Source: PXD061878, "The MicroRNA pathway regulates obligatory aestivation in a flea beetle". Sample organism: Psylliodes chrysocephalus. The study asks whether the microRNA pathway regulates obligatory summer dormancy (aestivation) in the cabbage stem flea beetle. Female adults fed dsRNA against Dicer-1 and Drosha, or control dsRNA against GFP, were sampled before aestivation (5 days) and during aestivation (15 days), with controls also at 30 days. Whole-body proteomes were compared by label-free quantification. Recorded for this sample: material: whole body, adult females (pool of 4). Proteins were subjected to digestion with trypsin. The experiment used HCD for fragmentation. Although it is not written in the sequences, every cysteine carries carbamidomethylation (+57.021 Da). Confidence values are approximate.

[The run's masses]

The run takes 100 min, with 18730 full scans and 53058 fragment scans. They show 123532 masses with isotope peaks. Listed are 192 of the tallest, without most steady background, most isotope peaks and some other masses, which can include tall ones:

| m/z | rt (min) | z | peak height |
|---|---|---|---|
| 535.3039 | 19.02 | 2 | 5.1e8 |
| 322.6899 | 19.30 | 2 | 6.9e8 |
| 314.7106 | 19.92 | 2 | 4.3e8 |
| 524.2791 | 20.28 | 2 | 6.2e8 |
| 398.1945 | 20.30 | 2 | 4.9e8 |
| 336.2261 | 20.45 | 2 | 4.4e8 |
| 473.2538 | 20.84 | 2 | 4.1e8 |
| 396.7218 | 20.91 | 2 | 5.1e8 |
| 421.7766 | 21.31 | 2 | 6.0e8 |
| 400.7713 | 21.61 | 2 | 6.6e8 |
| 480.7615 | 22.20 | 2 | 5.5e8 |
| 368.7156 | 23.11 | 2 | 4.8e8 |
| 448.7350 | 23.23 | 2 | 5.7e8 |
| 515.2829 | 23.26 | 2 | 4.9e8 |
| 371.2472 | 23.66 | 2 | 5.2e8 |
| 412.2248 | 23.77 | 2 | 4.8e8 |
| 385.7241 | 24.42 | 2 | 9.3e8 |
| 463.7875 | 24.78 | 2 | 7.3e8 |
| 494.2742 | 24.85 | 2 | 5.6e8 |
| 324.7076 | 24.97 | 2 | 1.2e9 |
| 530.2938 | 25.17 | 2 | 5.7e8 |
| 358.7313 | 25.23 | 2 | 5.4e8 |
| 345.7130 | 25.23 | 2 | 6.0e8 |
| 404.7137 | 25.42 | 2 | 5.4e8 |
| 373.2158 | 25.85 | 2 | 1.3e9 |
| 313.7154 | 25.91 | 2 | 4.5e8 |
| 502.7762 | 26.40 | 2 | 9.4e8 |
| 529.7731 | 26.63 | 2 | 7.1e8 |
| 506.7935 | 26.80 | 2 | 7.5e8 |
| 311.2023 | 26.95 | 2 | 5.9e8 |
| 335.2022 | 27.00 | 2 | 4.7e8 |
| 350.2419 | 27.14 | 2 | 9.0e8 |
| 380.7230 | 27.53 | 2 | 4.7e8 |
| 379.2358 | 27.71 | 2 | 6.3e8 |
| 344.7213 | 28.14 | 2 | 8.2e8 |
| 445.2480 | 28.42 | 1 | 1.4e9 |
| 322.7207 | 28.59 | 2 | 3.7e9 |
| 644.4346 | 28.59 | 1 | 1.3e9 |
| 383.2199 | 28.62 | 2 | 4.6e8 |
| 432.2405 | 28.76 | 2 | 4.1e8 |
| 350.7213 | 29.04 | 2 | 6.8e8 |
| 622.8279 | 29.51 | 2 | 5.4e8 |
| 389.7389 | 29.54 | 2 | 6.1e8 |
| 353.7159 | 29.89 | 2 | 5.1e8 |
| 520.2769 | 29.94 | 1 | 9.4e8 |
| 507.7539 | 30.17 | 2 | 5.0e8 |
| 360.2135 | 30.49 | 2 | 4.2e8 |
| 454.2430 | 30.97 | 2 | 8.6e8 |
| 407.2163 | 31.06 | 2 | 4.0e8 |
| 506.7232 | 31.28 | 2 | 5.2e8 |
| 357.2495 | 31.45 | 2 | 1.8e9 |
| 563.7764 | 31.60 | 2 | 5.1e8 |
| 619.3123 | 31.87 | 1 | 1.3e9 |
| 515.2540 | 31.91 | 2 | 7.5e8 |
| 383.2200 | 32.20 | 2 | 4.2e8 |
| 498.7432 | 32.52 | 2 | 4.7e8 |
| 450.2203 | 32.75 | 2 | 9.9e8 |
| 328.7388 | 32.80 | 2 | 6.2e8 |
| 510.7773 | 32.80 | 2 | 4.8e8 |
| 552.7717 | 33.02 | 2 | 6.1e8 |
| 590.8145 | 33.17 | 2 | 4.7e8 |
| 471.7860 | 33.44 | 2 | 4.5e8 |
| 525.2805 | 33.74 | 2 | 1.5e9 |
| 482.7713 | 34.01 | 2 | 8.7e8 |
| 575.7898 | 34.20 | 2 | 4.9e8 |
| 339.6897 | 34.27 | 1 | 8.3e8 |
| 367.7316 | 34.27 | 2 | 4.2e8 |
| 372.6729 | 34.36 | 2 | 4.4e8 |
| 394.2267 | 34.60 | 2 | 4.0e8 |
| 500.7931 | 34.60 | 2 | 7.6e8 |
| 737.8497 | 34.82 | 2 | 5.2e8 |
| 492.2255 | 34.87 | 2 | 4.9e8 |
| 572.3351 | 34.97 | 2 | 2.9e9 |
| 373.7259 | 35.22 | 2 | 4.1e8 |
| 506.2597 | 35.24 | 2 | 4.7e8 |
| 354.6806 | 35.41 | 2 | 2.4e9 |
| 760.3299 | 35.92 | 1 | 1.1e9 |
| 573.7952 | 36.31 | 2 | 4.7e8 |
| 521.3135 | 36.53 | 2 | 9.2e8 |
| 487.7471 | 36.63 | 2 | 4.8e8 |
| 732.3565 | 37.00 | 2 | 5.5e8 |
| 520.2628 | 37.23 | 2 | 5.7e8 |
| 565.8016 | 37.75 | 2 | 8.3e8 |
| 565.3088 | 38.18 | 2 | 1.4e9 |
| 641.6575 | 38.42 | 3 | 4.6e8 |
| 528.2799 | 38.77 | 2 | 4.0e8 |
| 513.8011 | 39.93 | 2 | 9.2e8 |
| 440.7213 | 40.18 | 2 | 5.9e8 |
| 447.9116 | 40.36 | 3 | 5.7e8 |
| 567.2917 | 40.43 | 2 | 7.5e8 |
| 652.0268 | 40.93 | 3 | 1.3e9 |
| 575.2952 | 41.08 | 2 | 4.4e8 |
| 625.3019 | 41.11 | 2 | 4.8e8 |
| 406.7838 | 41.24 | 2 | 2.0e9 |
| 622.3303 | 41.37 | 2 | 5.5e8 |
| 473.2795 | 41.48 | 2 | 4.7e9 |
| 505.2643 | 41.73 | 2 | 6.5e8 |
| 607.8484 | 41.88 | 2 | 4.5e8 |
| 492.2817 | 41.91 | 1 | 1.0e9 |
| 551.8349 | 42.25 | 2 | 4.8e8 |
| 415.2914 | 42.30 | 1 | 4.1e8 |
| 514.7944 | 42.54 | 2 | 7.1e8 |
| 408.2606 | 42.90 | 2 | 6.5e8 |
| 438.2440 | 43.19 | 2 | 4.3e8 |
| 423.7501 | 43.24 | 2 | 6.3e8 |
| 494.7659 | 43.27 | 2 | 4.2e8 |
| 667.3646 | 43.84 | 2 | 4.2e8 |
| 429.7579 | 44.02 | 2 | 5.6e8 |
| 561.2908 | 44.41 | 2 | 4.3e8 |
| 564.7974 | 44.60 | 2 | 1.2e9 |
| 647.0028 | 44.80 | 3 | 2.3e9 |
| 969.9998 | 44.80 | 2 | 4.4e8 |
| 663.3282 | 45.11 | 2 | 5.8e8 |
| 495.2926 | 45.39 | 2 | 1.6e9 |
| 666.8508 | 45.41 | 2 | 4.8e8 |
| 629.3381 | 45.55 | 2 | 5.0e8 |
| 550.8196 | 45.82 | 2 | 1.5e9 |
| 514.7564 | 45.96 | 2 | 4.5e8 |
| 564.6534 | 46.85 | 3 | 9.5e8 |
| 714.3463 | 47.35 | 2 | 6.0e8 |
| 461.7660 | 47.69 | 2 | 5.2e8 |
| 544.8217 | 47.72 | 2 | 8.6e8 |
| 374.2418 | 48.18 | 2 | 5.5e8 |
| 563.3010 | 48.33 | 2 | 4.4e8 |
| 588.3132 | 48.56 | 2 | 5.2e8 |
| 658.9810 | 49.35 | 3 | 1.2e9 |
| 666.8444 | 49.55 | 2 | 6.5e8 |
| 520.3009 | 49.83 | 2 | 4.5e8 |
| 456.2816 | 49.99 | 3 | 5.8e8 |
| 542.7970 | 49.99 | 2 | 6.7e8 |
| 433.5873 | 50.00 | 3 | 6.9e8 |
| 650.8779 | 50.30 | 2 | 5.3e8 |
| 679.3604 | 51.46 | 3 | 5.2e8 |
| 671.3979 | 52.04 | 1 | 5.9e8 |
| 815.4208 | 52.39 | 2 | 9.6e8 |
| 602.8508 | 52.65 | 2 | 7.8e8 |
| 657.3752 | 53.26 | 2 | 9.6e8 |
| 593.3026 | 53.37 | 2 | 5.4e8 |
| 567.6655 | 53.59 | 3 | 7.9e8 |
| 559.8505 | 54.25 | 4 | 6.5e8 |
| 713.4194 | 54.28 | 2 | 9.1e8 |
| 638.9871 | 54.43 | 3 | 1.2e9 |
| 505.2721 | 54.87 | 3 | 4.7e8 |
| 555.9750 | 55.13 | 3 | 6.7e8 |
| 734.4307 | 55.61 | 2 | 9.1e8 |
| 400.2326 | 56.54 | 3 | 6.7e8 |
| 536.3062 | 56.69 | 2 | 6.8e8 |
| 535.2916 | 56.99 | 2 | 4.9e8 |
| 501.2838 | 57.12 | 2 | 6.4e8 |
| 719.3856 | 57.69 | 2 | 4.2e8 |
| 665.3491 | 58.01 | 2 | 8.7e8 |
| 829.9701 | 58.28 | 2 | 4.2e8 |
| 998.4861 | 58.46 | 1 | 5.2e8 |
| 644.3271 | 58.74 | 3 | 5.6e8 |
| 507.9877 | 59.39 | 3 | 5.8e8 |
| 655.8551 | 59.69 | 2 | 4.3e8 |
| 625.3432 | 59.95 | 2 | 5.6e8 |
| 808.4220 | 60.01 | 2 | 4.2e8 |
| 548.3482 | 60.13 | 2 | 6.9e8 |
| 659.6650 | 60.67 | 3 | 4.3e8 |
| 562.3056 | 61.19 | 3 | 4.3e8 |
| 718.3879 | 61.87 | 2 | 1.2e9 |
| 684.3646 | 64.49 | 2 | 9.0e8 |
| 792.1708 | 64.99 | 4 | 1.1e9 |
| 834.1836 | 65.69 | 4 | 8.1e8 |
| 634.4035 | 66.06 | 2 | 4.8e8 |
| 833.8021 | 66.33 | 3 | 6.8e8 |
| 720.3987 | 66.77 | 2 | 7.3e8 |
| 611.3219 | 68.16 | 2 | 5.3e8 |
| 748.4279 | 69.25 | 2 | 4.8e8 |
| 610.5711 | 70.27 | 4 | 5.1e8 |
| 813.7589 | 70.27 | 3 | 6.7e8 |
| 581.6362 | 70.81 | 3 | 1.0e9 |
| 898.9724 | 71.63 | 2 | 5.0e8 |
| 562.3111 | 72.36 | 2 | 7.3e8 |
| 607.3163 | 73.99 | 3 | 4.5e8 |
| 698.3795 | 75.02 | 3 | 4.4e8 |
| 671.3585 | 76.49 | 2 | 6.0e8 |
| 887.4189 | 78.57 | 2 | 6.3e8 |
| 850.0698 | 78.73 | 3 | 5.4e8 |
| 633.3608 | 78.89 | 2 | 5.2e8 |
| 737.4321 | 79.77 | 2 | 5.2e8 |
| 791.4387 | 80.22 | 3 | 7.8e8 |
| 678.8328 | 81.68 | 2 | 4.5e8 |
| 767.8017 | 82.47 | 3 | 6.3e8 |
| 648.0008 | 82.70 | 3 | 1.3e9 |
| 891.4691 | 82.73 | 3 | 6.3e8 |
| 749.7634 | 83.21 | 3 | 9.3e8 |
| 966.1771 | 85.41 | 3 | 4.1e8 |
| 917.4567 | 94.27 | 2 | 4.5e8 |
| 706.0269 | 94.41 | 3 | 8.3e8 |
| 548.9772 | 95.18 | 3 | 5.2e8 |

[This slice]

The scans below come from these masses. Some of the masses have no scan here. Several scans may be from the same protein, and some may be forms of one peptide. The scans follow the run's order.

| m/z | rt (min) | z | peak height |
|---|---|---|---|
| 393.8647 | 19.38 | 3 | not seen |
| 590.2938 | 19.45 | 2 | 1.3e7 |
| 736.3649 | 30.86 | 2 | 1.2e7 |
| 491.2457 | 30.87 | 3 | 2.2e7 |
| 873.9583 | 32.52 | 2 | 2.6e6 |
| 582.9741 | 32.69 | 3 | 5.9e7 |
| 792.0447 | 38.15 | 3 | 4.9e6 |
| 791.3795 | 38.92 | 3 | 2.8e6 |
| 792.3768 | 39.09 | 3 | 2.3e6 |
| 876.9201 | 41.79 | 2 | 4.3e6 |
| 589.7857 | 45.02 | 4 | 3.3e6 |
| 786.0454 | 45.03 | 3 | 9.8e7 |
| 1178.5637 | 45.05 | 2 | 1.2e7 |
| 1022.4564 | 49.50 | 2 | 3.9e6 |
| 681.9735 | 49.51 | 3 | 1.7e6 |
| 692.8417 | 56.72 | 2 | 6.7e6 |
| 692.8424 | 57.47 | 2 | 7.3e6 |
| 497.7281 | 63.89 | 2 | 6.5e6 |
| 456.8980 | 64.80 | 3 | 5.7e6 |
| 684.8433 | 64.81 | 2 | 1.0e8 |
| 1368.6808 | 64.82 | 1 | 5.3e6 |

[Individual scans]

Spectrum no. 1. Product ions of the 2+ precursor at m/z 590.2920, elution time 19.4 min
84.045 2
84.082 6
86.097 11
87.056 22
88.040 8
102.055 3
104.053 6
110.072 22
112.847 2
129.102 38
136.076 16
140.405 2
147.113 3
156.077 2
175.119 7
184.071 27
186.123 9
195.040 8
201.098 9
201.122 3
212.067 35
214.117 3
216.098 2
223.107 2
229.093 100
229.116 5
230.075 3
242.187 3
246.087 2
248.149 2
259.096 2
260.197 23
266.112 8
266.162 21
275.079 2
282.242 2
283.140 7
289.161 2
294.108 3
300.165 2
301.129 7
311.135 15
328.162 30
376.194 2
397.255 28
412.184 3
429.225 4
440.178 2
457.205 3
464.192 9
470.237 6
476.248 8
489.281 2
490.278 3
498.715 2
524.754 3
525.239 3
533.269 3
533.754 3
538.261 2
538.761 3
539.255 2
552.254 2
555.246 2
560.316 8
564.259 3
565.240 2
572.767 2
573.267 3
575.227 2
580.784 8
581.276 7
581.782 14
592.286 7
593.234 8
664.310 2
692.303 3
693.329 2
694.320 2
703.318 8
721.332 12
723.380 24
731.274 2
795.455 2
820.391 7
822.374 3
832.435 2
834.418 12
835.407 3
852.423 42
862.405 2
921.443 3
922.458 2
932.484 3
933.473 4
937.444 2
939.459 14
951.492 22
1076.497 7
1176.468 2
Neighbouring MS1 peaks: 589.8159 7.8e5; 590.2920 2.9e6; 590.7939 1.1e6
Fragment matches: 260.197 (y2), 397.255 (y3), 560.316 (y4), 723.380 (y5), 852.423 (y6), 951.492 (y7), 476.248 (y7^2), 533.269 (y8^2), 229.093 (b2), 328.162 (b3), 457.205 (b4), 524.754 (b8^2), 242.187 (y2-H2O), 834.418 (y6-H2O), 835.407 (y6-NH3), 933.473 (y7-H2O), 212.067 (b2-NH3), 311.135 (b3-NH3), 440.178 (b4-NH3), 87.056 (a1), 201.098 (a2), 300.165 (a3), 581.782 (precursor-NH3^2), 186.123 (internal NV-CO), 201.122 (internal VE-CO), 214.117 (internal NV), 229.116 (internal VE), 266.162 (internal HK), 301.129 (internal YH), 429.225 (internal YHK), 464.192 (internal YYH), 555.246 (internal VEYY), 592.286 (internal YYHK), 593.234 (internal EYYH), 84.045 (imm E-H2O), 84.082 (imm K-NH3), 86.097 (imm L/I), 102.055 (imm E), 110.072 (imm H), 136.076 (imm Y)
Peptide call: NNVEYYHKL
Confidence: 99%
Protein: Uncharacterized protein (PSYICH_LOCUS75, A0A9P0G6J4)

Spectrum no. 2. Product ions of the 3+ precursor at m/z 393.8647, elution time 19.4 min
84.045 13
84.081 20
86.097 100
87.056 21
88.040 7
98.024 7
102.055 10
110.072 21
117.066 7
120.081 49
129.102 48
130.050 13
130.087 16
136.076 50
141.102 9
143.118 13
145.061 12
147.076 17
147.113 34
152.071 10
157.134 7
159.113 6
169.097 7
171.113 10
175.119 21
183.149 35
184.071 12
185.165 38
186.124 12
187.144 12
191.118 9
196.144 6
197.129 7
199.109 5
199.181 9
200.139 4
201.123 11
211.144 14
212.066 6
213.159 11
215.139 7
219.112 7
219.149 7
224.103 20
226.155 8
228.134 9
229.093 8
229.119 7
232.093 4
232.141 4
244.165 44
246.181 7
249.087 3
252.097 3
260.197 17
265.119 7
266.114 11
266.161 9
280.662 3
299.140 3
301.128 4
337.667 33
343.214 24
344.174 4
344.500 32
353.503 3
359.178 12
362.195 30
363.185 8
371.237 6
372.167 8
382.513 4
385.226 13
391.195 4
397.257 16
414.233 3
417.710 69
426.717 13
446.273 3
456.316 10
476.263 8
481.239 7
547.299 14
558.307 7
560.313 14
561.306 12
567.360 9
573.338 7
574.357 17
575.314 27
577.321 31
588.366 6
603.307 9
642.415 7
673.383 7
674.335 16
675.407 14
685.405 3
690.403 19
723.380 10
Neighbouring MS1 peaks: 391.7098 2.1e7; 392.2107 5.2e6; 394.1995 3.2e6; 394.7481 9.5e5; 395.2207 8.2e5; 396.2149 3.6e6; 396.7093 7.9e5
Same neutral mass as scan 1, at another charge and at about the same time. Recurring here: scan 1's b2, y2, y3, y4 and y5.
Fragment matches: 260.197 (y2), 397.257 (y3), 560.313 (y4), 280.662 (y4^2), 723.380 (y5), 362.195 (y5^2), 426.717 (y6^2), 229.093 (b2), 417.710 (y6-H2O^2), 212.066 (b2-NH3), 87.056 (a1), 84.045 (imm E-H2O), 84.081 (imm K-NH3), 86.097 (imm L/I), 102.055 (imm E), 110.072 (imm H), 136.076 (imm Y)
Peptide call: NNVEYYHKL
Confidence: 99%
Protein: Uncharacterized protein (PSYICH_LOCUS75, A0A9P0G6J4)

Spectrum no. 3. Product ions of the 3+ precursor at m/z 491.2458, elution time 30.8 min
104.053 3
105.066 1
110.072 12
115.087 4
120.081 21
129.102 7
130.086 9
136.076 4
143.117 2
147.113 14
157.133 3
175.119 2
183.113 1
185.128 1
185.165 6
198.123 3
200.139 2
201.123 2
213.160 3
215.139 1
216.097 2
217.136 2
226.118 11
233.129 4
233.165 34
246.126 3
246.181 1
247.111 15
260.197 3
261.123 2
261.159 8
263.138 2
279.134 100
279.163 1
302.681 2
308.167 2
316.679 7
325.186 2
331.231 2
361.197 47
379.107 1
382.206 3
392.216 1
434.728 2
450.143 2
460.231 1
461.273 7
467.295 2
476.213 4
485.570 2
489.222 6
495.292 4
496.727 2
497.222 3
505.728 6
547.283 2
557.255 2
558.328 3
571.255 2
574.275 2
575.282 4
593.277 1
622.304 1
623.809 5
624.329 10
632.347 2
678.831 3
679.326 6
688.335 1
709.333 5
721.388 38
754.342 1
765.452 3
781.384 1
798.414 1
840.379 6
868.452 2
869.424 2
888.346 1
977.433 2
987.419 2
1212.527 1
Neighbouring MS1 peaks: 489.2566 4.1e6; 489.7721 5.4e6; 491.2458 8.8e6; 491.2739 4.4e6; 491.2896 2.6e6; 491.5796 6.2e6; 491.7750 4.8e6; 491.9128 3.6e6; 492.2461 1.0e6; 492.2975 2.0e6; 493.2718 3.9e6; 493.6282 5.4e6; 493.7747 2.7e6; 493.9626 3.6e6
Fragment matches: 147.113 (y1), 260.197 (y2), 331.231 (y3), 622.304 (y5), 709.333 (y6), 840.379 (y7), 977.433 (y8), 489.222 (y8^2), 574.275 (y10^2), 623.809 (y11^2), 226.118 (b2), 325.186 (b3), 382.206 (b4), 495.292 (b5), 632.347 (b6), 316.679 (b6^2), 505.728 (b9^2), 571.255 (b10^2), 1212.527 (b11), 129.102 (y1-H2O), 130.086 (y1-NH3), 678.831 (y12-H2O^2), 679.326 (y12-NH3^2), 496.727 (b9-H2O^2), 497.222 (b9-NH3^2), 198.123 (a2), 467.295 (a5), 485.570 (precursor-NH3^3), 379.107 (internal MSC), 104.053 (imm M), 110.072 (imm H)
Peptide call: PQVGIHMSCMAIK
Confidence: 99%
Protein: Uncharacterized protein (PSYICH_LOCUS75, A0A9P0G6J4)

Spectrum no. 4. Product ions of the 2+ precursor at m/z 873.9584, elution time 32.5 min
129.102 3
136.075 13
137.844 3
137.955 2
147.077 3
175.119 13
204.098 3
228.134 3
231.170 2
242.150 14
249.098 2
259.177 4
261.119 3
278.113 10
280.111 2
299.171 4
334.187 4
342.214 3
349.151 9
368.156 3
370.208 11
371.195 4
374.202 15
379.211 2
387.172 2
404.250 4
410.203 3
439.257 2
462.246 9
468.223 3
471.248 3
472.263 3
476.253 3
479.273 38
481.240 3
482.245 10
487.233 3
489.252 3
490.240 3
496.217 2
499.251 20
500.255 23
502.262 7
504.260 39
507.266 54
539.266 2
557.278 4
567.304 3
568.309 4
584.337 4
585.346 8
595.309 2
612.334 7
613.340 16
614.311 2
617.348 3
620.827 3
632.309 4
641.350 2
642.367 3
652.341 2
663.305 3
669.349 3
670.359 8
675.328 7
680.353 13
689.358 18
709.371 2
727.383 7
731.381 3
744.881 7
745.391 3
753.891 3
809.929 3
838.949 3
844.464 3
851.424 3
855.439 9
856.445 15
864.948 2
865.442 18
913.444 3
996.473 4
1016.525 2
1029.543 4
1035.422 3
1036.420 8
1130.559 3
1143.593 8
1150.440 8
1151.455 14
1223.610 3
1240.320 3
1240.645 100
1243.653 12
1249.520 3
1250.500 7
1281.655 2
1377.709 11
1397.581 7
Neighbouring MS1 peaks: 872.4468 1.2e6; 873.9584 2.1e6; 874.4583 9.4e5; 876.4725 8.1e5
Fragment matches: 175.119 (y1), 504.260 (y4), 617.348 (y5), 731.381 (y6), 844.464 (y7), 1029.543 (y9), 1143.593 (y10), 1240.645 (y11), 620.827 (y11^2), 1377.709 (y12), 689.358 (y12^2), 809.929 (y14^2), 242.150 (b3), 370.208 (b4), 507.266 (b5), 1016.525 (b10), 1130.559 (b11), 1243.653 (b12), 487.233 (y4-NH3), 1223.610 (y11-NH3), 680.353 (y12-H2O^2), 744.881 (y13-NH3^2), 489.252 (b5-H2O), 490.240 (b5-NH3), 500.255 (b10-NH3^2), 557.278 (b11-NH3^2), 342.214 (a4), 479.273 (a5), 864.948 (precursor-H2O^2), 865.442 (precursor-NH3^2), 228.134 (internal LN), 299.171 (internal GLQ), 379.211 (internal LQH)
Peptide call: AGLQHPNGQLNIPTMR
Confidence: 99%
Protein: Uncharacterized protein (PSYICH_LOCUS75, A0A9P0G6J4)

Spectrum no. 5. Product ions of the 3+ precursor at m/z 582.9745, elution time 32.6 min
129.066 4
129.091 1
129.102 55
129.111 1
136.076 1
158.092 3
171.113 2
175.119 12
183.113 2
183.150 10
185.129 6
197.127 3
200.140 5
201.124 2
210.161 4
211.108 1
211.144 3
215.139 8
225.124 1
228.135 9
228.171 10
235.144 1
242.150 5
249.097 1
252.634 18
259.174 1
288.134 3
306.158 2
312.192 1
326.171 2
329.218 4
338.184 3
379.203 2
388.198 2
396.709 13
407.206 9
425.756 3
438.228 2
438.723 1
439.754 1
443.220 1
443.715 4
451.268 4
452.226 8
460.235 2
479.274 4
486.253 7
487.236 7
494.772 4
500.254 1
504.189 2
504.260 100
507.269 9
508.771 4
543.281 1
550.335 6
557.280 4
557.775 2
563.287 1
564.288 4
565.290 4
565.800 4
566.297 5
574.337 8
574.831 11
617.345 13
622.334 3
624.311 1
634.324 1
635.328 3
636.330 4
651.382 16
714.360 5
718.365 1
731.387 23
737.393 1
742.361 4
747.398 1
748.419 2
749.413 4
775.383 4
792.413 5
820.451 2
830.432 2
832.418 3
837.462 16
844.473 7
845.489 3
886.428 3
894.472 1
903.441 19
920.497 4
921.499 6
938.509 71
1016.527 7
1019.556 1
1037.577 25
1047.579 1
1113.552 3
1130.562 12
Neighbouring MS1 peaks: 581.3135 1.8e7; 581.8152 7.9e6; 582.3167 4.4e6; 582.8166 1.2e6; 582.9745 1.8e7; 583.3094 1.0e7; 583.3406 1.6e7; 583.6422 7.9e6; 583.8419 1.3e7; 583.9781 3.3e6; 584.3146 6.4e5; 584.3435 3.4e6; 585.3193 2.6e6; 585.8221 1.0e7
Same neutral mass as scan 4, at another charge and at about the same time. The peaks in common include scan 4's b5, b10, b11, y1, y4, y5, y6 and y7.
Fragment matches: 175.119 (y1), 306.158 (y2), 407.206 (y3), 504.260 (y4), 252.634 (y4^2), 617.345 (y5), 731.387 (y6), 844.473 (y7), 129.066 (b2), 242.150 (b3), 507.269 (b5), 718.365 (b7), 775.383 (b8), 388.198 (b8^2), 903.441 (b9), 452.226 (b9^2), 1016.527 (b10), 508.771 (b10^2), 1130.562 (b11), 622.334 (b12^2), 158.092 (y1-NH3), 486.253 (y4-H2O), 487.236 (y4-NH3), 714.360 (y6-NH3), 886.428 (b9-NH3), 443.220 (b9-H2O^2), 443.715 (b9-NH3^2), 500.254 (b10-NH3^2), 1113.552 (b11-NH3), 557.280 (b11-NH3^2), 479.274 (a5), 171.113 (internal GL), 183.150 (internal IP-CO), 200.140 (internal LN-CO), 211.144 (internal IP), 228.135 (internal LN), 312.192 (internal IPT), 624.311 (internal PNGQLN)
Peptide call: AGLQHPNGQLNIPTMR
Confidence: 99%
Protein: Uncharacterized protein (PSYICH_LOCUS75, A0A9P0G6J4)

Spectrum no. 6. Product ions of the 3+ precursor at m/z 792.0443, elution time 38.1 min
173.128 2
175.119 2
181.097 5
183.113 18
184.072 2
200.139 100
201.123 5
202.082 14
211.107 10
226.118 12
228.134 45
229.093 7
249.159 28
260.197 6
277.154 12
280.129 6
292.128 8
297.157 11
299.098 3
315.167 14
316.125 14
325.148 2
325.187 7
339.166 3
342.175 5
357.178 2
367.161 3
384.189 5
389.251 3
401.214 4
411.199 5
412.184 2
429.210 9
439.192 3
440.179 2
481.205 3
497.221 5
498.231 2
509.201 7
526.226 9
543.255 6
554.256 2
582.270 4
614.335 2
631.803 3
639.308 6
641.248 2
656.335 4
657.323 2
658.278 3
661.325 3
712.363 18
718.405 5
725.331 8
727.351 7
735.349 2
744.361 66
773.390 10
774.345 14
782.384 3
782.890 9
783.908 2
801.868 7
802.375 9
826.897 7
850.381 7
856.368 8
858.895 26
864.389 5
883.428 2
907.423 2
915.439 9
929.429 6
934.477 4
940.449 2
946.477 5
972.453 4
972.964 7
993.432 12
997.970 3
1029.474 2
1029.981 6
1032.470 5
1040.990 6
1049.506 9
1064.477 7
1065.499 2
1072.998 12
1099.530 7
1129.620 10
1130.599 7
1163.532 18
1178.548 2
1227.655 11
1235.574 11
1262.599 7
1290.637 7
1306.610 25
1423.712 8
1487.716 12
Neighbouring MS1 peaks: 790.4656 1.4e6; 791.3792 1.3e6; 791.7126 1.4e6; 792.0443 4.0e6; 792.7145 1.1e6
Fragment matches: 260.197 (y2), 725.331 (y6), 856.368 (y7), 993.432 (y8), 497.221 (y8^2), 1163.532 (y10), 582.270 (y10^2), 1262.599 (y11), 631.803 (y11^2), 1487.716 (y13), 744.361 (y13^2), 801.868 (y14^2), 858.895 (y15^2), 915.439 (y16^2), 972.453 (y17^2), 1029.474 (y18^2), 1072.998 (y19^2), 228.134 (b2), 315.167 (b3), 429.210 (b4), 543.255 (b5), 656.335 (b6), 929.429 (y8-CH4SO), 1099.530 (y10-CH4SO), 1423.712 (y13-CH4SO), 712.363 (y13-CH4SO^2), 735.349 (y13-H2O^2), 826.897 (y15-CH4SO^2), 850.381 (y15-NH3^2), 1064.477 (y19-NH3^2), 211.107 (b2-NH3), 297.157 (b3-H2O), 411.199 (b4-H2O), 412.184 (b4-NH3), 526.226 (b5-NH3), 639.308 (b6-NH3), 200.139 (a2), 401.214 (a4), 173.128 (internal LS-CO), 183.113 (internal LS-H2O), 184.072 (internal SN-H2O), 201.123 (internal LS), 202.082 (internal SN), 226.118 (internal PQ), 229.093 (internal NN), 316.125 (internal SNN), 325.187 (internal PQV), 342.175 (internal NNI), 802.375 (y14^2 M+1), 1029.981 (y18^2 M+1)
Peptide call: NLSNNINDPQVGIHMSCM(ox)AIK at M+2
Confidence: 95%
Protein: Uncharacterized protein (PSYICH_LOCUS75, A0A9P0G6J4)

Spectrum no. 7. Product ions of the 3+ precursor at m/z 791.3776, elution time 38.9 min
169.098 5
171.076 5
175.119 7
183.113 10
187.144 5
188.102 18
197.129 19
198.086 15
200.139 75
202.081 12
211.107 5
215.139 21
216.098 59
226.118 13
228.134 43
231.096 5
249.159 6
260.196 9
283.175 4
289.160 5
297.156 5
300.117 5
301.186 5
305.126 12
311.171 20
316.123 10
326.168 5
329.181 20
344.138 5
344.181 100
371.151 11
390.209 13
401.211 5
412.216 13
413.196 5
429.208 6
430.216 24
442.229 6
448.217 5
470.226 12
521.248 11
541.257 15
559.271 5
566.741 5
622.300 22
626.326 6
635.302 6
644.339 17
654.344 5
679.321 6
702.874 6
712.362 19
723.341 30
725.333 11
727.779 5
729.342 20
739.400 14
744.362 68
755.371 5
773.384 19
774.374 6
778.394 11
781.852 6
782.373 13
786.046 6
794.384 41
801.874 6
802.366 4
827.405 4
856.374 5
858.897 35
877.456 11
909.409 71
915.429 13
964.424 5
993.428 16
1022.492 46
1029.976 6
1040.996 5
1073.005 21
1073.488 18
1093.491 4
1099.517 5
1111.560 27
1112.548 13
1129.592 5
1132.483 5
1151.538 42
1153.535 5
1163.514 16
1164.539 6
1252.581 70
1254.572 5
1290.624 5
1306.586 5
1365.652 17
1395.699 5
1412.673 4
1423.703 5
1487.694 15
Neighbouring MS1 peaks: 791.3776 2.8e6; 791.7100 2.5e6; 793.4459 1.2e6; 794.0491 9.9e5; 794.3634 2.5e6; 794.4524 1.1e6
Fragment matches: 260.196 (y2), 725.333 (y6), 856.374 (y7), 993.428 (y8), 744.362 (y13^2), 801.874 (y14^2), 858.897 (y15^2), 915.429 (y16^2), 1073.005 (y19^2), 228.134 (b2), 429.208 (b4), 712.362 (y13-CH4SO^2), 1040.996 (y19-CH4SO^2), 211.107 (b2-NH3), 297.156 (b3-H2O), 1093.491 (b10-NH3), 200.139 (a2), 401.211 (a4), 316.123 (internal SNN)
Peptide call: NLSNNINDPQVGIHMSCM(ox)AIK
Confidence: 55%
Other possibilities: NLSNNINDPQVGIHM(ox)SCMAIK, 40%
Protein: Uncharacterized protein (PSYICH_LOCUS75, A0A9P0G6J4)

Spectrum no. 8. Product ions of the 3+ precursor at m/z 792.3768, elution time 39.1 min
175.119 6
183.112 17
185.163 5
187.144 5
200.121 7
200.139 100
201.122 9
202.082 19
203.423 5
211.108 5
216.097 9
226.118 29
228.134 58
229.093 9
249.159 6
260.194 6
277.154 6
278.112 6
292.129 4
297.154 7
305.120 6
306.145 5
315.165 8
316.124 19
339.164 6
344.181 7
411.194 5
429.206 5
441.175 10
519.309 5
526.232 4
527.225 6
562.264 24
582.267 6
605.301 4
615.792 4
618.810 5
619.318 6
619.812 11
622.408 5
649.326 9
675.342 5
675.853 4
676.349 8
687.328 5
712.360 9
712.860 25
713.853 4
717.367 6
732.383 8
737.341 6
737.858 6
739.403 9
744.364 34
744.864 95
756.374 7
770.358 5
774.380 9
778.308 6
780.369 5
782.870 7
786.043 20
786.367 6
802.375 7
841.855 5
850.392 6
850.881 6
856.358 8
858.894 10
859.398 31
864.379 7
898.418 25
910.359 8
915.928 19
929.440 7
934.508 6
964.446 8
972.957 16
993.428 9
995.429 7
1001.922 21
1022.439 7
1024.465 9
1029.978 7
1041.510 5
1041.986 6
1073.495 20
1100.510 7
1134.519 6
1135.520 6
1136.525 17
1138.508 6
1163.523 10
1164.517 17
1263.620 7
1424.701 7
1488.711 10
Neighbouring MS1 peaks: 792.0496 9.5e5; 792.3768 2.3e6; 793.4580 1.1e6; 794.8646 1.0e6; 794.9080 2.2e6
Fragment matches: 260.194 (y2), 856.358 (y7), 993.428 (y8), 1163.523 (y10), 582.267 (y10^2), 744.364 (y13^2), 859.398 (y15^2), 915.928 (y16^2), 972.957 (y17^2), 1029.978 (y18^2), 1073.495 (y19^2), 228.134 (b2), 315.165 (b3), 429.206 (b4), 687.328 (y12-NH3^2), 712.360 (y13-CH4SO^2), 850.392 (y15-H2O^2), 850.881 (y15-NH3^2), 964.446 (y17-NH3^2), 211.108 (b2-NH3), 297.154 (b3-H2O), 411.194 (b4-H2O), 526.232 (b5-NH3), 200.139 (a2), 786.043 (precursor-NH3^3), 316.124 (internal SNN), 712.860 (y13-CH4SO^2 M+1), 744.864 (y13^2 M+1), 1164.517 (y10 M+1)
Peptide call: NLSNNIN(deam)DPQVGIHM(ox)SCMAIK at M+2
Confidence: 80%
Protein: Uncharacterized protein (PSYICH_LOCUS75, A0A9P0G6J4), if the peptide is right

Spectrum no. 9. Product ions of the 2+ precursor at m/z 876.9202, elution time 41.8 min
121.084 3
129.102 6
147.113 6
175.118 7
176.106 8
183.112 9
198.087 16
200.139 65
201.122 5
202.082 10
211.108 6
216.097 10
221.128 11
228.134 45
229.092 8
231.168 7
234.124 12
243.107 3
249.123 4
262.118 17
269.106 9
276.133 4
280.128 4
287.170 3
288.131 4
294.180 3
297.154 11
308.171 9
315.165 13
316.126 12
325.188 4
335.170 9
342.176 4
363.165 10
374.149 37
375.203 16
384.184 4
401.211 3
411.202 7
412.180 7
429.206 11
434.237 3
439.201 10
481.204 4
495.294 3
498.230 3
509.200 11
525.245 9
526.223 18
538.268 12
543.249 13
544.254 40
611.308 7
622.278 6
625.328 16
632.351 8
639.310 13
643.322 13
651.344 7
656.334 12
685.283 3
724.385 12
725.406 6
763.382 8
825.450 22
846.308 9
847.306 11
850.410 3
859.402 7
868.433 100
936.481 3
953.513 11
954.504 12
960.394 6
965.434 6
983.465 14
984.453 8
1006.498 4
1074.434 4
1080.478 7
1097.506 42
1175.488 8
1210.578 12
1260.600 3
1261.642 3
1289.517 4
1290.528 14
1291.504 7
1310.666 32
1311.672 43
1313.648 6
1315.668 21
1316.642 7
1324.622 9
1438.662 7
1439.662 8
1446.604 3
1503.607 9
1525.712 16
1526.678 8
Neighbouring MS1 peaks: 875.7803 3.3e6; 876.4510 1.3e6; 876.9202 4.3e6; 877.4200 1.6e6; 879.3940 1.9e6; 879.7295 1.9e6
Fragment matches: 374.149 (y3), 544.254 (y5), 643.322 (y6), 868.433 (y8), 983.465 (y9), 1097.506 (y10), 1210.578 (y11), 1324.622 (y12), 1438.662 (y13), 1525.712 (y14), 228.134 (b2), 315.165 (b3), 429.206 (b4), 543.249 (b5), 656.334 (b6), 850.410 (y8-H2O), 1080.478 (y10-NH3), 211.108 (b2-NH3), 297.154 (b3-H2O), 411.202 (b4-H2O), 412.180 (b4-NH3), 525.245 (b5-H2O), 526.223 (b5-NH3), 639.310 (b6-NH3), 965.434 (b9-NH3), 200.139 (a2), 287.170 (a3), 401.211 (a4), 183.112 (internal LS-H2O), 201.122 (internal LS), 202.082 (internal SN), 229.092 (internal NN), 269.106 (internal HM), 308.171 (internal GIH), 316.126 (internal SNN), 325.188 (internal PQV), 342.176 (internal NNI), 495.294 (internal PQVGI), 632.351 (internal PQVGIH), 1439.662 (y13 M+1)
Peptide call: NLSNNINDPQVGIHMS
Confidence: 99%
Protein: Uncharacterized protein (PSYICH_LOCUS75, A0A9P0G6J4)

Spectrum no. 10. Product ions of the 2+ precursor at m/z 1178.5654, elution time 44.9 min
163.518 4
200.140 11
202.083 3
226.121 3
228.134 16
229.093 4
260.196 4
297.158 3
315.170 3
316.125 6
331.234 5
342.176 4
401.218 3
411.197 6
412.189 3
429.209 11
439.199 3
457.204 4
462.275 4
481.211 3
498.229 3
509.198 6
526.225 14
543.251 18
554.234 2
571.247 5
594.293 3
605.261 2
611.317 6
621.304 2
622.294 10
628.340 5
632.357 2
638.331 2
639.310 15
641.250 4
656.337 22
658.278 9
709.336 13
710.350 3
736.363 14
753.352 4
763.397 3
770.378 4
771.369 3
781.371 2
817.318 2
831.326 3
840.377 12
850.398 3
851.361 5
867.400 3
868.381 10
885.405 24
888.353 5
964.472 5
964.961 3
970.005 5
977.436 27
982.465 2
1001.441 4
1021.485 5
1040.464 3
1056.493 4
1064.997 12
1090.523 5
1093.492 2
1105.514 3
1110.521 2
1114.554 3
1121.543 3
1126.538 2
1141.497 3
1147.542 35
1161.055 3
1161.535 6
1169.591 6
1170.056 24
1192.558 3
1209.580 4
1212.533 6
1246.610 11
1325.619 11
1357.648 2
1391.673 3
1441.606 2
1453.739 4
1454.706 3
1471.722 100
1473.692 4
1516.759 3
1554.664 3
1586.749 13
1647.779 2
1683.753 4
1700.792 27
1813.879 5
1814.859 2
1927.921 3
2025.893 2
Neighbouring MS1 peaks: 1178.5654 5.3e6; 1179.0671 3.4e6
Relative to scan 9, the neutral mass is about 603.29 Da heavier. Shared peaks include that scan's b2, b3, b4, b5 and b6. Moved by the same mass: scan 9's y3 to 977.436 (y8 here), y5 to 1147.542 (y10 here), y6 to 1246.610 (y11 here), y8 to 1471.722 (y13 here), y9 to 1586.749 (y14 here).
Fragment matches: 260.196 (y2), 331.234 (y3), 462.275 (y4), 709.336 (y6), 840.377 (y7), 977.436 (y8), 1090.523 (y9), 1147.542 (y10), 1246.610 (y11), 1471.722 (y13), 736.363 (y13^2), 1586.749 (y14), 1700.792 (y15), 1813.879 (y16), 1927.921 (y17), 964.472 (y17^2), 1021.485 (y18^2), 1064.997 (y19^2), 1121.543 (y20^2), 228.134 (b2), 315.170 (b3), 429.209 (b4), 543.251 (b5), 656.337 (b6), 770.378 (b7), 885.405 (b8), 982.465 (b9), 1110.521 (b10), 1209.580 (b11), 1516.759 (b14), 1647.779 (b15), 2025.893 (b18), 1105.514 (b20^2), 1357.648 (y12-NH3), 1454.706 (y13-NH3), 1683.753 (y15-NH3), 1056.493 (y19-NH3^2), 297.158 (b3-H2O), 411.197 (b4-H2O), 526.225 (b5-NH3), 638.331 (b6-H2O), 639.310 (b6-NH3), 753.352 (b7-NH3), 867.400 (b8-H2O), 868.381 (b8-NH3), 1093.492 (b10-NH3), 1192.558 (b11-NH3), 1040.464 (b19-NH3^2), 200.140 (a2), 628.340 (a6), 1170.056 (precursor-NH3^2), 202.083 (internal SN), 226.121 (internal PQ), 229.093 (internal NN), 316.125 (internal SNN), 342.176 (internal NNI), 457.204 (internal NIND)
Peptide call: NLSNNINDPQVGIHMSCMAIK
Confidence: 99%
Protein: Uncharacterized protein (PSYICH_LOCUS75, A0A9P0G6J4)

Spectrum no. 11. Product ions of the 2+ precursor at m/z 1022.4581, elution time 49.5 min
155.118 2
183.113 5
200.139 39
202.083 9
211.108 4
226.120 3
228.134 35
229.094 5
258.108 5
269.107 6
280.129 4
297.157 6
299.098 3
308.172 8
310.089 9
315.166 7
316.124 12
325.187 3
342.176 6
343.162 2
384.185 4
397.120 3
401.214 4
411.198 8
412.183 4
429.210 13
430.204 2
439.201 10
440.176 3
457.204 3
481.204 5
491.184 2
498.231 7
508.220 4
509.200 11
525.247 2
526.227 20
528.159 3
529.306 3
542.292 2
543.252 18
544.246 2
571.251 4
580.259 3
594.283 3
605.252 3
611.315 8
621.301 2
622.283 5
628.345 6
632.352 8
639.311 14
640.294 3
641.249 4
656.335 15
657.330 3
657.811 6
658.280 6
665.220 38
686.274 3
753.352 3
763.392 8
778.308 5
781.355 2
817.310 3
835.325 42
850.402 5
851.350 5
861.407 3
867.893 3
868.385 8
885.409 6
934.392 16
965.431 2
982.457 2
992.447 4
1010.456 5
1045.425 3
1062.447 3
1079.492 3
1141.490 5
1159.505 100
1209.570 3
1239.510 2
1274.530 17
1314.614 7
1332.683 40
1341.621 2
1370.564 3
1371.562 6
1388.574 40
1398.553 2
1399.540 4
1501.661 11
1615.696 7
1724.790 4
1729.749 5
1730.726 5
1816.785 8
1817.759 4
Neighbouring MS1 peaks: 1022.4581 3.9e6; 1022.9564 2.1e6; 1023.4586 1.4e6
Compared with scan 9, this peptide measures about 291.08 Da heavier. The peaks in common include that scan's b2, b3, b4, b5 and b6. Moved by the same mass: that scan's y3 to 665.220 (y5 here), y5 to 835.325 (y7 here), y6 to 934.392 (y8 here), y8 to 1159.505 (y10 here), y9 to 1274.530 (y11 here).
Fragment matches: 310.089 (y2), 397.120 (y3), 528.159 (y4), 665.220 (y5), 778.308 (y6), 835.325 (y7), 934.392 (y8), 1062.447 (y9), 1159.505 (y10), 580.259 (y10^2), 1274.530 (y11), 1388.574 (y12), 1501.661 (y13), 1615.696 (y14), 1729.749 (y15), 1816.785 (y16), 965.431 (y17^2), 228.134 (b2), 315.166 (b3), 429.210 (b4), 543.252 (b5), 656.335 (b6), 885.409 (b8), 982.457 (b9), 817.310 (y7-H2O), 1045.425 (y9-NH3), 1141.490 (y10-H2O), 571.251 (y10-H2O^2), 1370.564 (y12-H2O), 686.274 (y12-NH3^2), 211.108 (b2-NH3), 297.157 (b3-H2O), 411.198 (b4-H2O), 412.183 (b4-NH3), 525.247 (b5-H2O), 526.227 (b5-NH3), 639.311 (b6-NH3), 753.352 (b7-NH3), 868.385 (b8-NH3), 200.139 (a2), 401.214 (a4), 628.345 (a6), 202.083 (internal SN), 226.120 (internal PQ), 229.094 (internal NN), 269.107 (internal HM), 308.172 (internal GIH), 316.124 (internal SNN), 325.187 (internal PQV), 342.176 (internal NNI), 343.162 (internal IND), 457.204 (internal NIND), 632.352 (internal PQVGIH)
Peptide call: NLSNNINDPQVGIHMSCM
Confidence: 99%
Protein: Uncharacterized protein (PSYICH_LOCUS75, A0A9P0G6J4)

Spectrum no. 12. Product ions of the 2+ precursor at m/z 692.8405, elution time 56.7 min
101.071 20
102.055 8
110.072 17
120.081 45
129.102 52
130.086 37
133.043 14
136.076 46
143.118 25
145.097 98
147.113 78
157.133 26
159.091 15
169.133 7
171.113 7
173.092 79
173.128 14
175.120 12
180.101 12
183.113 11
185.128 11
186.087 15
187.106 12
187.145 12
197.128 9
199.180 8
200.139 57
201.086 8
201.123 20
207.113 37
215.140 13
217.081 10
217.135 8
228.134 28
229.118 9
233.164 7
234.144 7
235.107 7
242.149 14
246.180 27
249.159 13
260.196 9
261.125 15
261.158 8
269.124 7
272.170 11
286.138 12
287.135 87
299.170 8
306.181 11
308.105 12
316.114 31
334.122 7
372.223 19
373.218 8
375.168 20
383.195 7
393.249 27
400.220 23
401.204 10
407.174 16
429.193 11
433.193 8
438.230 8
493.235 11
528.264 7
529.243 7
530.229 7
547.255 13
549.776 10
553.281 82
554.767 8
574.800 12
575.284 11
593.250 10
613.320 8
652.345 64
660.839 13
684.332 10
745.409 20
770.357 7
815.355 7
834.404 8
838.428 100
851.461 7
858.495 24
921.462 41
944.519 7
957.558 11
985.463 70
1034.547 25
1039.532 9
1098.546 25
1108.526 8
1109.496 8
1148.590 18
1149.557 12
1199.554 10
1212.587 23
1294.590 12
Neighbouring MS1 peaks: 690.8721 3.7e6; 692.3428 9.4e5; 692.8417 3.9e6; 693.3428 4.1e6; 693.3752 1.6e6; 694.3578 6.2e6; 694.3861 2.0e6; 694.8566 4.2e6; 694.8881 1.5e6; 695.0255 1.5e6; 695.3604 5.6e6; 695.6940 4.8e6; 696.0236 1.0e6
Fragment matches: 147.113 (y1), 246.180 (y2), 393.249 (y3), 553.281 (y4), 652.345 (y5), 838.428 (y6), 985.463 (y7), 493.235 (y7^2), 1098.546 (y8), 549.776 (y8^2), 1212.587 (y9), 173.092 (b2), 287.135 (b3), 400.220 (b4), 547.255 (b5), 129.102 (y1-H2O), 130.086 (y1-NH3), 921.462 (y7-CH4SO), 1034.547 (y8-CH4SO), 1148.590 (y9-CH4SO), 269.124 (b3-H2O), 383.195 (b4-NH3), 529.243 (b5-H2O), 530.229 (b5-NH3), 145.097 (a2), 372.223 (a4), 660.839 (precursor-CH4SO^2), 684.332 (precursor-NH3^2), 186.087 (internal AN), 200.139 (internal NL-CO), 228.134 (internal NL), 261.125 (internal LM(ox)), 299.170 (internal ANL), 308.105 (internal CF), 334.122 (internal M(ox)W), 375.168 (internal NLM(ox)), 407.174 (internal VCF), 433.193 (internal M(ox)WV), 593.250 (internal WVCF), 120.081 (imm F), 133.043 (imm C(cam)), 159.091 (imm W)
Peptide call: TANLM(ox)WVCFVK
Confidence: 99%
Protein: Uncharacterized protein (PSYICH_LOCUS75, A0A9P0G6J4)
Probably co-isolated: AEDLVLGDVVEVK [z=2] - 201.086 (b2), 316.114 (b3), 528.264 (b5), 745.409 (y7), 858.495 (y8), 957.558 (y9)

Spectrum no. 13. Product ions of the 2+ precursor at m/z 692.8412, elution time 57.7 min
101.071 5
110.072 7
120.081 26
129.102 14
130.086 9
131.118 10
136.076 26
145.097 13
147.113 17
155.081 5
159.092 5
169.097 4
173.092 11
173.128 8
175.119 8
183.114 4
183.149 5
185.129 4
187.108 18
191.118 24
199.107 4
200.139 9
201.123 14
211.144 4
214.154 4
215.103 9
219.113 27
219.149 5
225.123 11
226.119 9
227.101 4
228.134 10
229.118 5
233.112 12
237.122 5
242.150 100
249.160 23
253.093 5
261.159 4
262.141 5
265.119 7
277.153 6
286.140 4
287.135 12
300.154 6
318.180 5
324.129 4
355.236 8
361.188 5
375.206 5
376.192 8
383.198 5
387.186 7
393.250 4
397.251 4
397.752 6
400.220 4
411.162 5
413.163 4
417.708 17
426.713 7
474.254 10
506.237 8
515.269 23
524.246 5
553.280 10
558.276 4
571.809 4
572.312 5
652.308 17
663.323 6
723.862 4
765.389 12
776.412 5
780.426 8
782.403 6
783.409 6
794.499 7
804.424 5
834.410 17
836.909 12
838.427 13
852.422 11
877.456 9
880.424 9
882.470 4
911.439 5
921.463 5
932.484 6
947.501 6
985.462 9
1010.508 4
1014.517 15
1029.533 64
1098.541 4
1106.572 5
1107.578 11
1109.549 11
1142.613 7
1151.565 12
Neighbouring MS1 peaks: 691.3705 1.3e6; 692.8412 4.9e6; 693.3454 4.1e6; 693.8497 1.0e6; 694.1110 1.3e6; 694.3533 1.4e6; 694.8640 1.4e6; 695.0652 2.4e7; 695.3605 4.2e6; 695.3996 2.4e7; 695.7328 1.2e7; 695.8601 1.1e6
Same precursor as scan 12. Recurring here: that scan's b3, b4, y1, y3, y4, y6, y7 and y8.
Fragment matches: 147.113 (y1), 393.250 (y3), 553.280 (y4), 838.427 (y6), 985.462 (y7), 1098.541 (y8), 173.092 (b2), 287.135 (b3), 400.220 (b4), 129.102 (y1-H2O), 130.086 (y1-NH3), 921.463 (y7-CH4SO), 155.081 (b2-H2O), 145.097 (a2), 120.081 (imm F), 159.092 (imm W)
Peptide call: TANLM(ox)WVCFVK
Confidence: 90%
Protein: Uncharacterized protein (PSYICH_LOCUS75, A0A9P0G6J4)
Probably co-isolated: LQIPGASLLDNSR [z=2] - 175.119 (y1), 242.150 (b2), 355.236 (b3), 376.192 (y3), 804.424 (y7), 932.484 (y9), 1029.533 (y10), 1142.613 (y11)

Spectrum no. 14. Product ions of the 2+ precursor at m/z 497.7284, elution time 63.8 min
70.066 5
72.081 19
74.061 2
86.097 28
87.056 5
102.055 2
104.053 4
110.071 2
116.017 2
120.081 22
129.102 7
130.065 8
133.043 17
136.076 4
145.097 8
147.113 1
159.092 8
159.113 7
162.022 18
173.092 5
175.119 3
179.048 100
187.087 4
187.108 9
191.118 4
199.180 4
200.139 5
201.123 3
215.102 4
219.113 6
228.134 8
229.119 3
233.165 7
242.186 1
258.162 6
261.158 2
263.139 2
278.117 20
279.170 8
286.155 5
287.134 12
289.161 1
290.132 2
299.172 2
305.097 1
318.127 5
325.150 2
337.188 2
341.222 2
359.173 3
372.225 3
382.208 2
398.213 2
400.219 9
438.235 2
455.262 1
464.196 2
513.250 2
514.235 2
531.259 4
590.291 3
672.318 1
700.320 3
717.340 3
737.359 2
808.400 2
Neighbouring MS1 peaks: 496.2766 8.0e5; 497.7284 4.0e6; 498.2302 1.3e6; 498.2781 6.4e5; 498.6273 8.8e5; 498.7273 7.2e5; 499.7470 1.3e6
Relative to scan 12, this peptide measures about 390.22 Da lighter. Recurring here: that scan's b2, b3 and b4.
Fragment matches: 179.048 (y1), 278.117 (y2), 464.196 (y3), 173.092 (b2), 287.134 (b3), 400.219 (b4), 531.259 (b5), 717.340 (b6), 382.208 (b4-H2O), 513.250 (b5-H2O), 514.235 (b5-NH3), 74.061 (a1), 145.097 (a2), 372.225 (a4), 200.139 (internal NL-CO), 228.134 (internal NL), 258.162 (internal WV-CO), 286.155 (internal WV), 290.132 (internal MW-CO), 299.172 (internal ANL), 318.127 (internal MW), 359.173 (internal NLM), 72.081 (imm V), 86.097 (imm L/I), 87.056 (imm N), 104.053 (imm M), 133.043 (imm C(cam)), 159.092 (imm W)
Peptide call: TANLMWVC
Confidence: 99%
Protein: Uncharacterized protein (PSYICH_LOCUS75, A0A9P0G6J4)

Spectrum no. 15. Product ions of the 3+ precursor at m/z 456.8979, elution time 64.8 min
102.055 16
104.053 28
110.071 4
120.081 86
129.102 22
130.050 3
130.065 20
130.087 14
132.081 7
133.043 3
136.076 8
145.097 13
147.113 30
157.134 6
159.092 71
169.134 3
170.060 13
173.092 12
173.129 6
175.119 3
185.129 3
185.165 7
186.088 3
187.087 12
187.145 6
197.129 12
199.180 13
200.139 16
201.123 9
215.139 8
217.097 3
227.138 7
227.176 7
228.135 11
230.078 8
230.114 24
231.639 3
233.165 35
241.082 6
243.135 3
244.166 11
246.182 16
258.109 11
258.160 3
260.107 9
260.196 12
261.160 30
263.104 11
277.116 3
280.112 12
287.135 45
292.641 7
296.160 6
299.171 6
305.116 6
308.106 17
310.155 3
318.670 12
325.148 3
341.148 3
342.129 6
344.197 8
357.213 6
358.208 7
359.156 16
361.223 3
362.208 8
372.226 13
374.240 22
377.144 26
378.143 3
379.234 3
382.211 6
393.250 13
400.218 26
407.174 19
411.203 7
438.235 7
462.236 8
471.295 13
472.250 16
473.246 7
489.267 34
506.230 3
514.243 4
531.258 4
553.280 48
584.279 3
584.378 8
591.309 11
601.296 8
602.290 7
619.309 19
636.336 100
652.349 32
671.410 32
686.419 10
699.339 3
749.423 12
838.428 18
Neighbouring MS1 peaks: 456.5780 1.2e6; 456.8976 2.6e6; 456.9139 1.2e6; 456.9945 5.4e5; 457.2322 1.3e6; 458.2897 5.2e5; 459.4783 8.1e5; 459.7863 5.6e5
Compared with scan 12, this peptide measures about 15.99 Da lighter. The peaks in common include scan 12's b3, b4, y1, y2, y3, y4, y5 and y6. Moved by the same mass: scan 12's b5 to 531.258.
Fragment matches: 147.113 (y1), 246.182 (y2), 393.250 (y3), 197.129 (y3^2), 553.280 (y4), 652.349 (y5), 838.428 (y6), 173.092 (b2), 287.135 (b3), 400.218 (b4), 531.258 (b5), 129.102 (y1-H2O), 130.087 (y1-NH3), 411.203 (y6-NH3^2), 382.211 (b4-H2O), 145.097 (a2), 372.226 (a4), 299.171 (internal ANL), 407.174 (internal VCF), 104.053 (imm M), 120.081 (imm F), 133.043 (imm C(cam)), 159.092 (imm W)
Peptide call: TANLMWVCFVK
Confidence: 99%
Protein: Uncharacterized protein (PSYICH_LOCUS75, A0A9P0G6J4)
Probably co-isolated: FLTQEIFDNLK [z=3] - 260.196 (y2), 261.160 (b2), 362.208 (b3), 374.240 (y3), 489.267 (y4), 619.309 (b5), 636.336 (y5), 749.423 (y6)

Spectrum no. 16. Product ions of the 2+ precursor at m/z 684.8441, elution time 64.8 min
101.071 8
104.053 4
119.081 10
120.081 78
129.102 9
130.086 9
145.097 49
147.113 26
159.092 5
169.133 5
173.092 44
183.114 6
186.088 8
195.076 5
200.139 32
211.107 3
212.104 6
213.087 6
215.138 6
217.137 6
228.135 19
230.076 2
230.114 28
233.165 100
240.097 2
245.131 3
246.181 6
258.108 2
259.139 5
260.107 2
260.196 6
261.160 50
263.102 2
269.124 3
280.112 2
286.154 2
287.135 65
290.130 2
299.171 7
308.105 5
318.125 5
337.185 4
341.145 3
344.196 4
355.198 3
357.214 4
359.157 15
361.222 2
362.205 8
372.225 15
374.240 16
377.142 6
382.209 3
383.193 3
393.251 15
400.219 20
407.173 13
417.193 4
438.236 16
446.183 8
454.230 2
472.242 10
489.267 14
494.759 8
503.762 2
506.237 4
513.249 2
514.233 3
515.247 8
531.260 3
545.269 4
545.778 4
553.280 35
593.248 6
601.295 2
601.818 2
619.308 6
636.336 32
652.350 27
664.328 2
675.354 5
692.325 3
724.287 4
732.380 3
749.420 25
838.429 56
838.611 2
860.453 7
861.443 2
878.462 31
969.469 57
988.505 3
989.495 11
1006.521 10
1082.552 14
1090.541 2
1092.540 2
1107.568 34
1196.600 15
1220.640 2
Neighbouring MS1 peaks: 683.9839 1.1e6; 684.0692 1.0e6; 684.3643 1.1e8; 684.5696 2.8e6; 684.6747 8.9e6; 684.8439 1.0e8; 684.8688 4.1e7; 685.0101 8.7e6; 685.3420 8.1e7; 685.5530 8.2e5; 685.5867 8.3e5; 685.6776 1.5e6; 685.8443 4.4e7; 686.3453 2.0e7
The same neutral mass as scan 15, at another charge and at about the same time. The peaks in common include scan 15's b4, b5, y1, y2, y3, y4, y5 and y6.
Fragment matches: 147.113 (y1), 246.181 (y2), 393.251 (y3), 553.280 (y4), 652.350 (y5), 838.429 (y6), 969.469 (y7), 1082.552 (y8), 1196.600 (y9), 173.092 (b2), 287.135 (b3), 400.219 (b4), 531.260 (b5), 129.102 (y1-H2O), 130.086 (y1-NH3), 269.124 (b3-H2O), 382.209 (b4-H2O), 383.193 (b4-NH3), 513.249 (b5-H2O), 514.233 (b5-NH3), 145.097 (a2), 259.139 (a3), 372.225 (a4), 186.088 (internal AN), 200.139 (internal NL-CO), 217.137 (internal LM-CO), 228.135 (internal NL), 245.131 (internal LM), 260.107 (internal VC), 280.112 (internal CF-CO), 286.154 (internal WV), 290.130 (internal MW-CO), 299.171 (internal ANL), 308.105 (internal CF), 318.125 (internal MW), 407.173 (internal VCF), 417.193 (internal MWV), 446.183 (internal WVC), 104.053 (imm M), 120.081 (imm F), 159.092 (imm W)
Peptide call: TANLMWVCFVK
Confidence: 99%
Protein: Uncharacterized protein (PSYICH_LOCUS75, A0A9P0G6J4)
Probably co-isolated: FLTQEIFDNLK [z=2] - 260.196 (y2), 261.160 (b2), 362.205 (b3), 374.240 (y3), 489.267 (y4), 619.308 (b5), 636.336 (y5), 749.420 (y6), 878.462 (y7), 1006.521 (y8), 1107.568 (y9)

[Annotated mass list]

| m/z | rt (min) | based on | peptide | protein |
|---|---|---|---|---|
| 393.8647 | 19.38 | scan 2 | NNVEYYHKL | Uncharacterized protein (A0A9P0G6J4) |
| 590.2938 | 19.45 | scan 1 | NNVEYYHKL | Uncharacterized protein (A0A9P0G6J4) |
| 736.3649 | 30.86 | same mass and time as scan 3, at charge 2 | PQVGIHMSCMAIK | Uncharacterized protein (A0A9P0G6J4) |
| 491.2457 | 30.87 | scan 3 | PQVGIHMSCMAIK | Uncharacterized protein (A0A9P0G6J4) |
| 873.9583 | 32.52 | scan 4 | AGLQHPNGQLNIPTMR | Uncharacterized protein (A0A9P0G6J4) |
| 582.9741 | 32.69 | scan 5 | AGLQHPNGQLNIPTMR | Uncharacterized protein (A0A9P0G6J4) |
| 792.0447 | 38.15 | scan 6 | NLSNNINDPQVGIHMSCM(ox)AIK at M+2 | Uncharacterized protein (A0A9P0G6J4) |
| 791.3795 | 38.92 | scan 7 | NLSNNINDPQVGIHMSCM(ox)AIK (site uncertain) | Uncharacterized protein (A0A9P0G6J4) |
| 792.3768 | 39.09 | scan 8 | NLSNNIN(deam)DPQVGIHM(ox)SCMAIK at M+2 (uncertain) | Uncharacterized protein (A0A9P0G6J4), if the peptide is right |
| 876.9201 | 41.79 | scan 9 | NLSNNINDPQVGIHMS | Uncharacterized protein (A0A9P0G6J4) |
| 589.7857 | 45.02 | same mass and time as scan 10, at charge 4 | NLSNNINDPQVGIHMSCMAIK | Uncharacterized protein (A0A9P0G6J4) |
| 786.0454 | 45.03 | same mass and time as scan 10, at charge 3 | NLSNNINDPQVGIHMSCMAIK | Uncharacterized protein (A0A9P0G6J4) |
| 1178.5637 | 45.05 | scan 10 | NLSNNINDPQVGIHMSCMAIK | Uncharacterized protein (A0A9P0G6J4) |
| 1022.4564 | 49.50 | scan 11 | NLSNNINDPQVGIHMSCM | Uncharacterized protein (A0A9P0G6J4) |
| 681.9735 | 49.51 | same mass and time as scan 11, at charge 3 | NLSNNINDPQVGIHMSCM | Uncharacterized protein (A0A9P0G6J4) |
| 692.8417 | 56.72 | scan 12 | TANLM(ox)WVCFVK | Uncharacterized protein (A0A9P0G6J4) |
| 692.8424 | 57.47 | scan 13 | TANLM(ox)WVCFVK | Uncharacterized protein (A0A9P0G6J4) |
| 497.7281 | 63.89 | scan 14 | TANLMWVC | Uncharacterized protein (A0A9P0G6J4) |
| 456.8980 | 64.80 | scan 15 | TANLMWVCFVK | Uncharacterized protein (A0A9P0G6J4) |
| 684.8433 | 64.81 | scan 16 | TANLMWVCFVK | Uncharacterized protein (A0A9P0G6J4) |
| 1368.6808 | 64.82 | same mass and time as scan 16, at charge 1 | TANLMWVCFVK | Uncharacterized protein (A0A9P0G6J4) |

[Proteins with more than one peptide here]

- Scans 1, 2, 3, 4, 5, 6, 7, 9, 10, 11, 12, 13, 14, 15 and 16: 8 peptides of Uncharacterized protein (PSYICH_LOCUS75, A0A9P0G6J4). These scans cover residues 48-84 and 113-132 of its 132 residues. Scan 8 may belong here too.